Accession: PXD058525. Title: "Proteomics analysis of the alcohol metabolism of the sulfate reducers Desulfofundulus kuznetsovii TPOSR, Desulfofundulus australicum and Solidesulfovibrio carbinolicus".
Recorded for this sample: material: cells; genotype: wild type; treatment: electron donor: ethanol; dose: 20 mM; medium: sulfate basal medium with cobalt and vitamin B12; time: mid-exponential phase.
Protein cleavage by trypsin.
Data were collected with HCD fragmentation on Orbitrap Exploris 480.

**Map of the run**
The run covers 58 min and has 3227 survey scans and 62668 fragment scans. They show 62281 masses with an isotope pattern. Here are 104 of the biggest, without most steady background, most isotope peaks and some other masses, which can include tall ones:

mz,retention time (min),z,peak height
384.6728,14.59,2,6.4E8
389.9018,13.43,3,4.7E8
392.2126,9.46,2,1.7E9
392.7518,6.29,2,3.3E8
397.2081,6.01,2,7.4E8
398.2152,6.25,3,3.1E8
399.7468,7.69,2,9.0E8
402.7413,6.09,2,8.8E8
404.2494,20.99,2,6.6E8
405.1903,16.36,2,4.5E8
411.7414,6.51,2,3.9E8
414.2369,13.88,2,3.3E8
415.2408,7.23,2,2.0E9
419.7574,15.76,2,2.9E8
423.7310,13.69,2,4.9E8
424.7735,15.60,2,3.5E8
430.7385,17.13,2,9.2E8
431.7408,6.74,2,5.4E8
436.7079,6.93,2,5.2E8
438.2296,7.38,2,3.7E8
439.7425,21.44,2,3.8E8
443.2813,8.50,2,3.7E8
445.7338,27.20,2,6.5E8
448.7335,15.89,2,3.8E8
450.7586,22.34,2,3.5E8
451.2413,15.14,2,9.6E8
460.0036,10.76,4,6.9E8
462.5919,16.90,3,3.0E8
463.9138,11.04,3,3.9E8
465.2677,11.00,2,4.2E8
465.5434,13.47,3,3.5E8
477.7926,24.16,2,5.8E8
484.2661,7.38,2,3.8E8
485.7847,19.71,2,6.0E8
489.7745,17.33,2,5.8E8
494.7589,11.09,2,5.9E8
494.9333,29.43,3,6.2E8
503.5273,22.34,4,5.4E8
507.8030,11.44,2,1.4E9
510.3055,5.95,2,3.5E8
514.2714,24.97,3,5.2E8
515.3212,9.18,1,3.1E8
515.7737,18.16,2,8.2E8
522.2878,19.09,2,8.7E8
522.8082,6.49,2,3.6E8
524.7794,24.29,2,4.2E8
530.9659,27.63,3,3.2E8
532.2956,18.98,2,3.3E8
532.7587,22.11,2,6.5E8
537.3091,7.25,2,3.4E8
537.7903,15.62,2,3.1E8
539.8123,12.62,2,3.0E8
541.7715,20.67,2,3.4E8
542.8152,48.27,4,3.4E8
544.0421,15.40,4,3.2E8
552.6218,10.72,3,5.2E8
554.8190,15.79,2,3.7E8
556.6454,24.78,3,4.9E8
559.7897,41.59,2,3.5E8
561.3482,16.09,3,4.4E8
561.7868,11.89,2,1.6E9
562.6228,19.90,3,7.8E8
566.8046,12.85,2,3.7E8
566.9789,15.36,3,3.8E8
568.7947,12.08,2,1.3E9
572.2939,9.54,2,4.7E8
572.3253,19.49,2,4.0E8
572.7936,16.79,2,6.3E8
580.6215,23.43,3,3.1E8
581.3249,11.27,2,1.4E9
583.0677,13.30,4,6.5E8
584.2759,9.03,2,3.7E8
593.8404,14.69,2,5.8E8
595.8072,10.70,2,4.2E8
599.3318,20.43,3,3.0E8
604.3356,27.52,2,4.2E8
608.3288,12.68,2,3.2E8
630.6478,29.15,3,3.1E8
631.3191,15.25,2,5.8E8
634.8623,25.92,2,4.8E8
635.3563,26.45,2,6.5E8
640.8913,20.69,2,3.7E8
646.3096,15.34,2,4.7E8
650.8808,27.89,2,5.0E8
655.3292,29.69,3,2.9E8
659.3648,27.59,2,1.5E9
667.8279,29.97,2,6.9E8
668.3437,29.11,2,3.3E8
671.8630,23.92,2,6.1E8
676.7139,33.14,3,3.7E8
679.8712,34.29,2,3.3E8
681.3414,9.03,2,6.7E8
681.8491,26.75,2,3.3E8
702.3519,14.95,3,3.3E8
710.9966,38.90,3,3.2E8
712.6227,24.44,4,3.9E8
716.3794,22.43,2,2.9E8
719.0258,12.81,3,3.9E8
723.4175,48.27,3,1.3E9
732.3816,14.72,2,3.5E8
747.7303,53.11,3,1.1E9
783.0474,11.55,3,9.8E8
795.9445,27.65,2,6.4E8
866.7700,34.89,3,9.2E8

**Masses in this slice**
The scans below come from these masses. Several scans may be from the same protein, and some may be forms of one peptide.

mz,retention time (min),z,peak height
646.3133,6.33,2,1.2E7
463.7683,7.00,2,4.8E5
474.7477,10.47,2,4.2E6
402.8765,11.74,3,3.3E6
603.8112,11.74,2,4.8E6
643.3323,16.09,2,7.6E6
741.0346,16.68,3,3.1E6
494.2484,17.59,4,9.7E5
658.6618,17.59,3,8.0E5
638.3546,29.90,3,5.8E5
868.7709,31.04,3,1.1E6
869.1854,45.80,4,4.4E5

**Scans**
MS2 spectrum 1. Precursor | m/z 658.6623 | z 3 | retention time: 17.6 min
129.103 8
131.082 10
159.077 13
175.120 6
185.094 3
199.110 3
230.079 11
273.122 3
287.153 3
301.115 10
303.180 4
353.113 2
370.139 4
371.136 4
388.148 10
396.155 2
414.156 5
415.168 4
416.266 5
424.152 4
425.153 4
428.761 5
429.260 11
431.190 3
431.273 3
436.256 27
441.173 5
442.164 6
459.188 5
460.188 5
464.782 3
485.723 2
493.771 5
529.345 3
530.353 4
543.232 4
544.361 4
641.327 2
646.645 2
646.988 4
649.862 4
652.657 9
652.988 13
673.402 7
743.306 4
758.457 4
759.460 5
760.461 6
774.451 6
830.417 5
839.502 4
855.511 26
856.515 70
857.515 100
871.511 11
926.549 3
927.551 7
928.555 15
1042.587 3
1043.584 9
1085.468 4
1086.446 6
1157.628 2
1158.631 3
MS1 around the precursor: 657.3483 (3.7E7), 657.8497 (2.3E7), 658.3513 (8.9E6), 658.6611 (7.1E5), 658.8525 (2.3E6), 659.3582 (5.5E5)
Matched peaks: y3 +RQK = 431.273, y4 +I = 544.361, y5 +E = 673.402, y6 +T = 774.451, y7 +P = 871.511, y7++ = 436.256, y8++ +D = 493.771, y14++ = 830.417, y1-H2O = 129.103, b6-NH3 = 743.306, b8-H2O++ = 485.723, b9-H2O = 1085.468, b9-NH3 = 1086.446, b9-H2O++ = 543.232, a2 = 287.153, prec-H2O+++ = 652.657, prec-NH3+++ = 652.988
Candidates, best first:
1. QWDKSDIDDPTEIRQK	0.90
From: Methyl-accepting chemotaxis protein (C3Y92_09005, A0A4P6HKB3, Solidesulfovibrio carbinolicus)
Probably mixed in: SANDAPTGAILQR (2+, m/z 657.35): b2 = 159.077, y1 = 175.120, b3 = 273.122, y2 = 303.180, b4 = 388.148, y3 = 416.266, b5 = 459.188, y4 = 529.345, y7 = 758.457, y8 = 855.511, y9 = 926.549

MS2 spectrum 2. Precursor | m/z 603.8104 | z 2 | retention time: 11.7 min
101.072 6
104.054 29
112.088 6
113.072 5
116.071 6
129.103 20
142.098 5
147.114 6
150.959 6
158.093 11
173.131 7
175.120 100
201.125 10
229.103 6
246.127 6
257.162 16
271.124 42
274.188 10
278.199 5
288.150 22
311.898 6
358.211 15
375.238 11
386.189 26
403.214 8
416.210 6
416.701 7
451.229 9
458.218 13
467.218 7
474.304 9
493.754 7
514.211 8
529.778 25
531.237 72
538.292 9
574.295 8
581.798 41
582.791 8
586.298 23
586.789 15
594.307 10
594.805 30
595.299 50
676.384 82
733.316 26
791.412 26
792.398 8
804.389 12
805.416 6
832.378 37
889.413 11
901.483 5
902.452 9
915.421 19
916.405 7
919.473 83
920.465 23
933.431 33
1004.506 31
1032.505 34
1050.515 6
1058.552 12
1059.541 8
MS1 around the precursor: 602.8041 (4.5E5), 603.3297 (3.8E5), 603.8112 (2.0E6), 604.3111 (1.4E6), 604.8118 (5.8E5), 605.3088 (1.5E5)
Matched peaks: y1 +R = 175.120, y2 +V = 274.188, y3 +T = 375.238, y4 +V = 474.304, y6 +AM = 676.384, y7 +D = 791.412, y8 +Q = 919.473, y9++ +R = 538.292, b2 +MR = 288.150, b3 +Q = 416.210, b4 +D = 531.237, b6 +AM = 733.316, b7 +V = 832.378, b7++ = 416.701, b8 +T = 933.431, b8++ = 467.218, b9 +V = 1032.505, y1-NH3 = 158.093, y2-NH3 = 257.162, y3-NH3 = 358.211, y8-NH3 = 902.452, y8-H2O++ = 451.229, y9-NH3 = 1058.552, y9-NH3++ = 529.778, b2-NH3 = 271.124, b4-NH3 = 514.211, b8-H2O = 915.421, b8-NH3 = 916.405, b8-H2O++ = 458.218, a7 = 804.389, a9 = 1004.506, prec-H2O++ = 594.805, prec-NH3++ = 595.299, internal VT-CO = 173.131, internal VT = 201.125, imm(Q) = 101.072, imm(M) = 104.054, imm(R-NH3) = 112.088
Candidates, best first:
1. MRQDAMVTVR	0.99
From: Methyl-accepting chemotaxis protein (C3Y92_09005, A0A4P6HKB3, Solidesulfovibrio carbinolicus)

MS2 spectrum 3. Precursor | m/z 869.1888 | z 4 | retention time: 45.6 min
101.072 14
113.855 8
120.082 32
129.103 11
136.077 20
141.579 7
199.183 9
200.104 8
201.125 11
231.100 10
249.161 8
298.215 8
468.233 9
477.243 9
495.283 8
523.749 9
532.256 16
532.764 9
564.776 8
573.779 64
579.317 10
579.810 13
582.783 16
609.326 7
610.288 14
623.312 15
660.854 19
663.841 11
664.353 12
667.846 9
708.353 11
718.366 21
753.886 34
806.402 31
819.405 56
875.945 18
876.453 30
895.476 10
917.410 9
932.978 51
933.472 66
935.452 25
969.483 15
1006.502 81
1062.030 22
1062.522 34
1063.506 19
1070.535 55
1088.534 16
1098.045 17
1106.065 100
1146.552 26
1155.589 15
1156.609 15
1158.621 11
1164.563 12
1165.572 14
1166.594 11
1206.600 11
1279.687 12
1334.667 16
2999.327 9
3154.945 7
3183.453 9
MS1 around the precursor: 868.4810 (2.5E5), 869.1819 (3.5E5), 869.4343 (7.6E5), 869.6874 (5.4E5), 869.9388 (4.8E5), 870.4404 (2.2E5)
Matched peaks: y11++ = 660.854, y12++ +D = 718.366, y13++ +A = 753.886, y14++ +M = 819.405, y15++ +L = 875.945, y16++ +N = 932.978, y17++ +F = 1006.502, y18++ +Q = 1070.535, y19++ +A = 1106.065, y20++ +V = 1155.589, b2 +TE = 231.100, b5 +IHE = 610.288, b7 +PV = 806.402, b8 +E = 935.452, b8++ = 468.233, b9 +Q = 1063.506, b9++ = 532.256, b10 +T = 1164.563, b10++ = 582.783, b12 +VA = 1334.667, b12++ = 667.846, y18-NH3++ = 1062.030, b9-NH3++ = 523.749, b10-H2O = 1146.552, b10-H2O++ = 573.779, b11-H2O++ = 623.312, internal AQ = 200.104, internal TV = 201.125, imm(Q) = 101.072, imm(F) = 120.082, imm(Y) = 136.077, y15++ iso1 = 876.453, y16++ iso1 = 933.472, y18-NH3++ iso1 = 1062.522, b10 iso1 = 1165.572
Candidates, best first:
1. TEIHEPVEQTVAQFNLMADEVGRVEEIYAR	0.99
From: Methyl-accepting chemotaxis protein (C3Y92_09005, A0A4P6HKB3, Solidesulfovibrio carbinolicus)

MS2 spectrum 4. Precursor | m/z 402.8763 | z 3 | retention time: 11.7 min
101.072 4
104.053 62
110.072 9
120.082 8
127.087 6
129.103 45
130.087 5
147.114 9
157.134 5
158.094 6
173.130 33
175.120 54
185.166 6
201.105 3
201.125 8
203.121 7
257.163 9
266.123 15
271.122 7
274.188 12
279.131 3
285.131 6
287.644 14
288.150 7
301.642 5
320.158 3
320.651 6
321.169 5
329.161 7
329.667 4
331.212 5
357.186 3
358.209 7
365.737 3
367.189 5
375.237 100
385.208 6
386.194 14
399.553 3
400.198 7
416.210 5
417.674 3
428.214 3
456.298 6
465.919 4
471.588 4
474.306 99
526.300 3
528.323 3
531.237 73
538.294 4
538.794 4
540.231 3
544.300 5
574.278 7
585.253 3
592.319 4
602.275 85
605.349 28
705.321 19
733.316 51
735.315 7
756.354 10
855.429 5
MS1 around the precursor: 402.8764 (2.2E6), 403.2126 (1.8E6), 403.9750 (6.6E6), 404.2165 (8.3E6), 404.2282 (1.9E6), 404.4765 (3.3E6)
The same neutral mass as scan 2, at another charge and at about the same time. Recurring here: that scan's b3, b4, b6, y1, y2, y3, y4 and y9++.
Matched peaks: y1 +R = 175.120, y2 +V = 274.188, y3 +T = 375.237, y4 +V = 474.306, y5 +M = 605.349, y9++ = 538.294, b2 +MR = 288.150, b3 +Q = 416.210, b4 +D = 531.237, b4++ = 266.123, b5 +A = 602.275, b5++ = 301.642, b6 +M = 733.316, y1-NH3 = 158.094, y2-NH3 = 257.163, y3-NH3 = 358.209, y4-H2O = 456.298, b2-NH3 = 271.122, b5-NH3 = 585.253, a5 = 574.278, a6 = 705.321, internal VT-CO = 173.130, internal VT = 201.125, internal RQD = 400.198, imm(Q) = 101.072, imm(M) = 104.053, y9++ iso1 = 538.794
Candidates, best first:
1. MRQDAMVTVR	0.99
From: Methyl-accepting chemotaxis protein (C3Y92_09005, A0A4P6HKB3, Solidesulfovibrio carbinolicus)

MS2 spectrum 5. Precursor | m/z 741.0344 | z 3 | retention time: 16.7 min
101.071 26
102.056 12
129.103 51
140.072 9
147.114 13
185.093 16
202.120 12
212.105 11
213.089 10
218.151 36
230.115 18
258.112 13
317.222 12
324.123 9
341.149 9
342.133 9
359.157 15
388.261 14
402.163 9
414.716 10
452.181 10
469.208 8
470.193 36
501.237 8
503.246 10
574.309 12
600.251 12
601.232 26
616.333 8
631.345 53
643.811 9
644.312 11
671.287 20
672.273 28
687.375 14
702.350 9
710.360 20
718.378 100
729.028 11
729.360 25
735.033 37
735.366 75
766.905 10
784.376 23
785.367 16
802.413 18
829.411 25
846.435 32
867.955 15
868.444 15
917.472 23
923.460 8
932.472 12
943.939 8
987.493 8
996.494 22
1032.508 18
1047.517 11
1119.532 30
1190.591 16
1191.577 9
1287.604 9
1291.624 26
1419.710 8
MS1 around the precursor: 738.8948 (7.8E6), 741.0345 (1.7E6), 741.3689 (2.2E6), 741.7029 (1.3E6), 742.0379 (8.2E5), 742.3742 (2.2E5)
Matched peaks: y1 +K = 147.114, y2 +A = 218.151, y3 +V = 317.222, y4 +A = 388.261, y7 +GGE = 631.345, y8 +S = 718.378, y9 +Q = 846.435, y10 +A = 917.472, y11 +D = 1032.508, y12 +S = 1119.532, y13 +A = 1190.591, y14 +T = 1291.624, y15 +K = 1419.710, y15++ = 710.360, y16++ +L = 766.905, y17++ +A = 802.413, y18++ +M = 867.955, y20++ +EQ = 996.494, b2 +QT = 230.115, b3 +E = 359.157, y1-H2O = 129.103, y9-NH3 = 829.411, y9-H2O++ = 414.716, y19-NH3++ = 923.460, y20-H2O++ = 987.493, b2-H2O = 212.105, b2-NH3 = 213.089, b3-H2O = 341.149, b3-NH3 = 342.133, b4-H2O = 469.208, b4-NH3 = 470.193, b5-H2O = 600.251, b5-NH3 = 601.232, b6-H2O = 671.287, b6-NH3 = 672.273, b7-H2O = 784.376, b7-NH3 = 785.367, b12-NH3 = 1287.604, b12-H2O++ = 643.811, b12-NH3++ = 644.312, b19-H2O++ = 943.939, a1 = 101.071, a2 = 202.120, prec-H2O+++ = 735.033, prec-NH3+++ = 735.366, internal EQ = 258.112, internal SDAQ = 402.163, imm(E) = 102.056
Candidates, best first:
1. QTEQMALKTASDAQSGGEAVAK	0.99
From: Methyl-accepting chemotaxis protein (C3Y92_09005, A0A4P6HKB3, Solidesulfovibrio carbinolicus)

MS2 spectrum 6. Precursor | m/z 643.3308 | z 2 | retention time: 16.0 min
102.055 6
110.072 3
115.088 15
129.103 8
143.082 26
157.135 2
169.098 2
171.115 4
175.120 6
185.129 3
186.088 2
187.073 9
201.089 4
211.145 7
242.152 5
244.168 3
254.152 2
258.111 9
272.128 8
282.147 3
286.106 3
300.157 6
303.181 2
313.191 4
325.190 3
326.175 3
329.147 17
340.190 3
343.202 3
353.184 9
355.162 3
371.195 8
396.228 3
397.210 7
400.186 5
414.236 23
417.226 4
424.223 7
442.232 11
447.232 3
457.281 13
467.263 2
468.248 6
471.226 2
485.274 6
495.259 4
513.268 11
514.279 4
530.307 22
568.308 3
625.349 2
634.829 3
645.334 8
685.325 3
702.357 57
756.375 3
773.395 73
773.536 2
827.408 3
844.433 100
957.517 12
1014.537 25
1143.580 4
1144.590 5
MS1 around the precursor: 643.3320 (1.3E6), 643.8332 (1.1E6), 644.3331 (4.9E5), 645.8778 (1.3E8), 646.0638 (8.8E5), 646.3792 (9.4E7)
Matched peaks: y1 +R = 175.120, y2 +Q = 303.181, y3 +N = 417.226, y4 +L = 530.307, y5 +D = 645.334, y6 +G = 702.357, y7 +A = 773.395, y8 +A = 844.433, y9 +L = 957.517, y10 +G = 1014.537, y11 +E = 1143.580, b2 +AA = 143.082, b3 +E = 272.128, b4 +G = 329.147, b5 +L = 442.232, b6 +A = 513.268, y6-NH3 = 685.325, y7-NH3 = 756.375, y8-NH3 = 827.408, b5-H2O = 424.223, b6-H2O = 495.259, a2 = 115.088, a5 = 414.236, a6 = 485.274, internal LA-CO = 157.135, internal GL = 171.115, internal LA = 185.129, internal EG = 187.073, internal AE = 201.089, internal GLA = 242.152, internal AEG = 258.111, internal EGL-H2O = 282.147, internal EGL = 300.157, internal GLAA = 313.191, internal AEGL = 371.195, internal GDLN = 400.186, imm(E) = 102.055, y11 iso1 = 1144.590
Candidates, best first:
1. AAEGLAAGDLNQR	0.99
From: Methyl-accepting chemotaxis protein (C3Y92_09005, A0A4P6HKB3, Solidesulfovibrio carbinolicus)

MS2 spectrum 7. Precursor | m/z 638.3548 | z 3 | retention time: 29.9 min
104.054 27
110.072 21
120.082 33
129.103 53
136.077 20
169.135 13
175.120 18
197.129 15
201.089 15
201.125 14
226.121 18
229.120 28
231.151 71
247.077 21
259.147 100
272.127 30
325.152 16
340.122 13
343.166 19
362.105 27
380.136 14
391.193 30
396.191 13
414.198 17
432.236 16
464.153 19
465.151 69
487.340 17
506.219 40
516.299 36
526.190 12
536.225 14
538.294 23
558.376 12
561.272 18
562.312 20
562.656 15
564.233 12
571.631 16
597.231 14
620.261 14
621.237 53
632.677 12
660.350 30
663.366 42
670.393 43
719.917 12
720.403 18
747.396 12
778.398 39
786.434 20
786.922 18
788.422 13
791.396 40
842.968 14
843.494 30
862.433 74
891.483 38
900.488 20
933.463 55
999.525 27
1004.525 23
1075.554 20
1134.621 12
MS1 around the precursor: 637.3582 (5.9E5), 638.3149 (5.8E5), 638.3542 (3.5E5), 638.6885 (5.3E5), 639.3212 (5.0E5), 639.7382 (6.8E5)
Matched peaks: y1 +R = 175.120, y4 +KAL = 487.340, y5 +A = 558.376, y14++ = 786.434, y15++ +I = 842.968, y16++ +D = 900.488, b2 +ID = 229.120, y13-H2O++ = 719.917, y13-NH3++ = 720.403, y16-H2O++ = 891.483, a2 = 201.125, prec-NH3+++ = 632.677
Candidates, best first:
1. IDIDQKDEIGDLAKALR	0.85
From: Methyl-accepting chemotaxis protein (C3Y92_09005, A0A4P6HKB3, Solidesulfovibrio carbinolicus)
Probably mixed in: SDHDAAALDKLDFPPFR (3+, m/z 638.99): y4 = 516.299, b5 = 526.190, b6 = 597.231, y5 = 663.366, y6 = 778.398

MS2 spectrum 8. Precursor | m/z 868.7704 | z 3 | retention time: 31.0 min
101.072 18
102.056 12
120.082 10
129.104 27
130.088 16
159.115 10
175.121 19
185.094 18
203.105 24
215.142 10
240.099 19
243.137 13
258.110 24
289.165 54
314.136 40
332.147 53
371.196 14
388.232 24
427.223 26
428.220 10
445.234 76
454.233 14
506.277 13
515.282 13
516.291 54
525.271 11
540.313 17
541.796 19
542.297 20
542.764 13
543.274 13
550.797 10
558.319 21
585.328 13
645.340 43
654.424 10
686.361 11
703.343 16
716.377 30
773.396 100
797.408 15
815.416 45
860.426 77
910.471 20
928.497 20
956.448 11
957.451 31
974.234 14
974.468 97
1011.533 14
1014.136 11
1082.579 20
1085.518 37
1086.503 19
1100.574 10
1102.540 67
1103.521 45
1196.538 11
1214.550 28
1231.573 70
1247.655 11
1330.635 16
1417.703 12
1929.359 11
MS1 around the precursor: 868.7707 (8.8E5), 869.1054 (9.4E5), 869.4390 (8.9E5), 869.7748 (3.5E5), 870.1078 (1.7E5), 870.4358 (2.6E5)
Matched peaks: y1 +R = 175.121, y2 +N = 289.165, y3 +V = 388.232, y4 +Q = 516.291, y5 +E = 645.340, y6 +A = 716.377, y7 +G = 773.396, y8 +S = 860.426, y9 +N = 974.468, y10 +Q = 1102.540, y11 +E = 1231.573, y12 +V = 1330.635, b2 +TT = 203.105, b3 +E = 332.147, b4 +L = 445.234, b5 +I = 558.319, b6 +Q = 686.361, b7 +E = 815.416, b8 +I = 928.497, b10 +TA = 1100.574, y9-H2O = 956.448, y9-NH3 = 957.451, y10-NH3 = 1085.518, y10-H2O++ = 542.764, y11-NH3 = 1214.550, b2-H2O = 185.094, b3-H2O = 314.136, b4-H2O = 427.223, b5-H2O = 540.313, b7-H2O = 797.408, b8-H2O = 910.471, b9-H2O = 1011.533, b10-H2O = 1082.579, internal IT = 215.142, internal QE-H2O = 240.099, internal EL = 243.137, internal QE = 258.110, internal IQE = 371.196, internal AEQV = 428.220, imm(Q) = 101.072, imm(E) = 102.056
Candidates, best first:
1. TTELIQEITASSVEQNSGAEQVNR	0.99
From: Methyl-accepting chemotaxis protein (C3Y92_09005, A0A4P6HKB3, Solidesulfovibrio carbinolicus)

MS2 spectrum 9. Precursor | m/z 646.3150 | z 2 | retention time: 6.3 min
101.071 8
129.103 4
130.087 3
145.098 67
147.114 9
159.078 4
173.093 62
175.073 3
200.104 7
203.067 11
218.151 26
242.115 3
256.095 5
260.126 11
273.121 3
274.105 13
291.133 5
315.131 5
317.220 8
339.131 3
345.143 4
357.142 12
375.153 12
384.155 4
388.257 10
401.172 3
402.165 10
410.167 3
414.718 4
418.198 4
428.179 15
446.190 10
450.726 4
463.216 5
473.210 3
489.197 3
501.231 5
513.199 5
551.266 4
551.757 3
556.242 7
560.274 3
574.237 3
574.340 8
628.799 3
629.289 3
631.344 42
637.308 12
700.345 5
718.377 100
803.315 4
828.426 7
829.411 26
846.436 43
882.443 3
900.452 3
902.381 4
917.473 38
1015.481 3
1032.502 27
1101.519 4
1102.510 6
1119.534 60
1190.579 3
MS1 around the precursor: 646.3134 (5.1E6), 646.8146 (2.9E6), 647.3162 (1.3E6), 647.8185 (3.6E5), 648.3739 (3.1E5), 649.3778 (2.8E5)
Compared with scan 5, this peptide measures about 929.47 Da lighter. The peaks in common include that scan's y4, y7, y8, y9, y10, y11, y12 and y13.
Matched peaks: y1 +K = 147.114, y2 +A = 218.151, y3 +V = 317.220, y4 +A = 388.257, y7 +GGE = 631.344, y8 +S = 718.377, y9 +Q = 846.436, y10 +A = 917.473, y11 +D = 1032.502, y12 +S = 1119.534, y12++ = 560.274, y13 +A = 1190.579, b2 +TA = 173.093, b3 +S = 260.126, b4 +D = 375.153, b5 +A = 446.190, y1-H2O = 129.103, y1-NH3 = 130.087, y9-H2O = 828.426, y9-NH3 = 829.411, y9-H2O++ = 414.718, y10-NH3 = 900.452, y10-NH3++ = 450.726, y11-NH3 = 1015.481, y12-H2O = 1101.519, y12-NH3 = 1102.510, y12-H2O++ = 551.266, y12-NH3++ = 551.757, b3-H2O = 242.115, b4-H2O = 357.142, b5-H2O = 428.179, b6-H2O = 556.242, a2 = 145.098, a5 = 418.198, prec-H2O++ = 637.308, internal AS = 159.078, internal SD-CO = 175.073, internal AQ = 200.104, internal SD = 203.067, internal ASD-H2O = 256.095, internal QSG = 273.121, internal ASD = 274.105, internal DAQ = 315.131, internal ASDA = 345.143, internal SDAQ = 402.165, imm(Q) = 101.071
Candidates, best first:
1. TASDAQSGGEAVAK	0.99
From: Methyl-accepting chemotaxis protein (C3Y92_09005, A0A4P6HKB3, Solidesulfovibrio carbinolicus)

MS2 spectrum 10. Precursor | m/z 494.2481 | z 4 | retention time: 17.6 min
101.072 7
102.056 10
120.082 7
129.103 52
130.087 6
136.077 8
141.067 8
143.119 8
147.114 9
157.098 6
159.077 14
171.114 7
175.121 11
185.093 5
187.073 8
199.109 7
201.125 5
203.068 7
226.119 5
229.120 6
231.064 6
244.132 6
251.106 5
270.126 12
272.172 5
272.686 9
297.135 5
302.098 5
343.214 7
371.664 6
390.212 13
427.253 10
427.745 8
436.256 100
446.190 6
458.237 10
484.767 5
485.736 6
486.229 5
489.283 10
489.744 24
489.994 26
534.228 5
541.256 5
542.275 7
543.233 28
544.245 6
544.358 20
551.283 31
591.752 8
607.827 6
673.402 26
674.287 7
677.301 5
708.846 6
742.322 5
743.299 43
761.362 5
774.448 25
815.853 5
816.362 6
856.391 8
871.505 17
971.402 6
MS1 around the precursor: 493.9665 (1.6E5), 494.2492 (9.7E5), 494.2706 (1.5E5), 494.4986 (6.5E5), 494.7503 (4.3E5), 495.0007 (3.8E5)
The same neutral mass as scan 1, at another charge and at about the same time. The peaks in common include scan 1's y4, y5, y6, y7 and y7++.
Matched peaks: y1 +K = 147.114, y4 +IRQ = 544.358, y4++ = 272.686, y5 +E = 673.402, y6 +T = 774.448, y7 +P = 871.505, y7++ = 436.256, y9++ +DD = 551.283, y10++ +I = 607.827, y12++ +SD = 708.846, y1-H2O = 129.103, y1-NH3 = 130.087, y7-H2O++ = 427.253, y7-NH3++ = 427.745, y8-H2O++ = 484.767, y9-H2O++ = 542.275, b2-H2O = 297.135, b6-H2O = 742.322, b6-NH3 = 743.299, b6-H2O++ = 371.664, b7-NH3 = 856.391, b8-NH3 = 971.402, b9-H2O++ = 543.233, b10-H2O++ = 591.752, a1 = 101.072, prec-H2O++++ = 489.744, prec-NH3++++ = 489.994, internal PT-CO = 171.114, internal PT = 199.109, internal DI-CO = 201.125, internal SD = 203.068, internal DI = 229.120, internal DD = 231.064, internal DK = 244.132, internal DKSD = 446.190, imm(E) = 102.056
Candidates, best first:
1. QWDKSDIDDPTEIRQK	0.99
From: Methyl-accepting chemotaxis protein (C3Y92_09005, A0A4P6HKB3, Solidesulfovibrio carbinolicus)

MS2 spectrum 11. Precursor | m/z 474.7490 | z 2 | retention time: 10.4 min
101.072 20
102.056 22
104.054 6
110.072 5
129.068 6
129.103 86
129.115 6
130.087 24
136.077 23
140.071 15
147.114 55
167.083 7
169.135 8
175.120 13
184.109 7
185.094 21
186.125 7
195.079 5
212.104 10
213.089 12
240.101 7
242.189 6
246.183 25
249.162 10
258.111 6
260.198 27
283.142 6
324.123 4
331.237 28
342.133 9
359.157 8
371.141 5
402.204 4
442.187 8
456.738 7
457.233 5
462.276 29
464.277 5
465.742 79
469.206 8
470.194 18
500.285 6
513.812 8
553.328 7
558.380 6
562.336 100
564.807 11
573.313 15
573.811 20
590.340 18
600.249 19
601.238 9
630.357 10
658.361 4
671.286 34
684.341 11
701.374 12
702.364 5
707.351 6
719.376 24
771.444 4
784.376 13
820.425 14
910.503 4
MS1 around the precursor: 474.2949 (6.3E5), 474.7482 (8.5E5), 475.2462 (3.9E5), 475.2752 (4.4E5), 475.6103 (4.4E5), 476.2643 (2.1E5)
Matched peaks: y1 +K = 147.114, y2 +L = 260.198, y3 +A = 331.237, y4 +M = 462.276, y5 +Q = 590.340, y6 +E = 719.376, y7 +T = 820.425, b3 +QTE = 359.157, y1-H2O = 129.103, y1-NH3 = 130.087, y2-H2O = 242.189, y5-NH3 = 573.313, y6-H2O = 701.374, y7-NH3++ = 402.204, b2-H2O = 212.104, b2-NH3 = 213.089, b3-NH3 = 342.133, b4-H2O = 469.206, b4-NH3 = 470.194, b5-H2O = 600.249, b5-NH3 = 601.238, b6-H2O = 671.286, b7-H2O = 784.376, a1 = 101.072, prec-H2O++ = 465.742, internal EQ-H2O = 240.101, internal EQ = 258.111, imm(E) = 102.056, imm(M) = 104.054
Candidates, best first:
1. QTEQMALK	0.99
From: Methyl-accepting chemotaxis protein (C3Y92_09005, A0A4P6HKB3, Solidesulfovibrio carbinolicus)

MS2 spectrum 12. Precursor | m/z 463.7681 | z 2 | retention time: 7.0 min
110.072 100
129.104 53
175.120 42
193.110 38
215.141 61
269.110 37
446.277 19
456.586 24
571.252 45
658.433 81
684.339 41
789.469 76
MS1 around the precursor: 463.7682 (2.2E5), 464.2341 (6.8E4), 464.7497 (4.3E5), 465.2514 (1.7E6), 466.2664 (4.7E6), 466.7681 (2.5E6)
Matched peaks: y1 +R = 175.120, y5 = 658.433, y6 +M = 789.469, b2 +HM = 269.110, imm(H) = 110.072
Candidates, best first:
1. HMIEKLR	0.70
From: Methyl-accepting chemotaxis protein (C3Y92_09005, A0A4P6HKB3, Solidesulfovibrio carbinolicus), if the peptide is right

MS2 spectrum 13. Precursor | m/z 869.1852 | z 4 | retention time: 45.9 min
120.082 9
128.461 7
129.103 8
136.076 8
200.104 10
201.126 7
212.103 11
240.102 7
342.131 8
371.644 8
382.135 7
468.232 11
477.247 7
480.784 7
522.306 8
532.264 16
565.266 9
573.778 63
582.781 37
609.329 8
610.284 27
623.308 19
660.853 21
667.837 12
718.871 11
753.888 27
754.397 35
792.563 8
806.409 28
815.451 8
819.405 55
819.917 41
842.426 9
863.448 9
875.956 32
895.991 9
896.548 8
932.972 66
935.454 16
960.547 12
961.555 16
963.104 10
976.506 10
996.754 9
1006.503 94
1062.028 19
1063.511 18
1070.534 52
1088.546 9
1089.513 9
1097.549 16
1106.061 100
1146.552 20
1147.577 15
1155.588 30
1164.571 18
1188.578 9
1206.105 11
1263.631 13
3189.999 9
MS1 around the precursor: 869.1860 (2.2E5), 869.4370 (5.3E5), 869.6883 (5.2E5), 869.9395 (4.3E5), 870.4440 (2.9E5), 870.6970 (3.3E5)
The same precursor as scan 3 and at about the same time. Recurring here: that scan's y13++, y14++, y15++, y16++, y17++, y18++, y19++ and y20++.
Matched peaks: y4 = 522.306, y11++ = 660.853, y13++ +AD = 753.888, y14++ +M = 819.405, y15++ +L = 875.956, y16++ +N = 932.972, y17++ +F = 1006.503, y18++ +Q = 1070.534, y19++ +A = 1106.061, y20++ +V = 1155.588, y21++ +T = 1206.105, b5 = 610.284, b7 +PV = 806.409, b8 +E = 935.454, b8++ = 468.232, b9 +Q = 1063.511, b9++ = 532.264, b10 +T = 1164.571, b10++ = 582.781, b11 +V = 1263.631, b12++ +A = 667.837, y18-NH3++ = 1062.028, y19-NH3++ = 1097.549, b10-H2O = 1146.552, b10-H2O++ = 573.778, b11-H2O++ = 623.308, internal AQ = 200.104, internal TV = 201.126, internal IHEP = 477.247, imm(F) = 120.082, imm(Y) = 136.076
Candidates, best first:
1. TEIHEPVEQTVAQFNLMADEVGRVEEIYAR	0.90
From: Methyl-accepting chemotaxis protein (C3Y92_09005, A0A4P6HKB3, Solidesulfovibrio carbinolicus)

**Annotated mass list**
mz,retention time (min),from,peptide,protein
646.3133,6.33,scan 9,TASDAQSGGEAVAK,Methyl-accepting chemotaxis protein (A0A4P6HKB3)
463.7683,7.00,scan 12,HMIEKLR (uncertain),"Methyl-accepting chemotaxis protein (A0A4P6HKB3), if the peptide is right"
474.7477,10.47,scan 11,QTEQMALK,Methyl-accepting chemotaxis protein (A0A4P6HKB3)
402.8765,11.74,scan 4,MRQDAMVTVR,Methyl-accepting chemotaxis protein (A0A4P6HKB3)
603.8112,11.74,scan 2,MRQDAMVTVR,Methyl-accepting chemotaxis protein (A0A4P6HKB3)
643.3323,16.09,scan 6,AAEGLAAGDLNQR,Methyl-accepting chemotaxis protein (A0A4P6HKB3)
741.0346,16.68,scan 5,QTEQMALKTASDAQSGGEAVAK,Methyl-accepting chemotaxis protein (A0A4P6HKB3)
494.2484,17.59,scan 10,QWDKSDIDDPTEIRQK,Methyl-accepting chemotaxis protein (A0A4P6HKB3)
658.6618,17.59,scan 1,QWDKSDIDDPTEIRQK,Methyl-accepting chemotaxis protein (A0A4P6HKB3)
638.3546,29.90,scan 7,IDIDQKDEIGDLAKALR,Methyl-accepting chemotaxis protein (A0A4P6HKB3)
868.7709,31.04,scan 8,TTELIQEITASSVEQNSGAEQVNR,Methyl-accepting chemotaxis protein (A0A4P6HKB3)
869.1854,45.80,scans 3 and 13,TEIHEPVEQTVAQFNLMADEVGRVEEIYAR,Methyl-accepting chemotaxis protein (A0A4P6HKB3)

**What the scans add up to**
- Scans 1, 2, 3, 4, 5, 6, 7, 8, 9, 10, 11 and 13: 9 peptides of Methyl-accepting chemotaxis protein (C3Y92_09005, A0A4P6HKB3, Solidesulfovibrio carbinolicus). These scans cover residues 137-152, 244-283, 354-383, 451-472 and 564-587 of its 681 residues. Scan 12 may belong here too.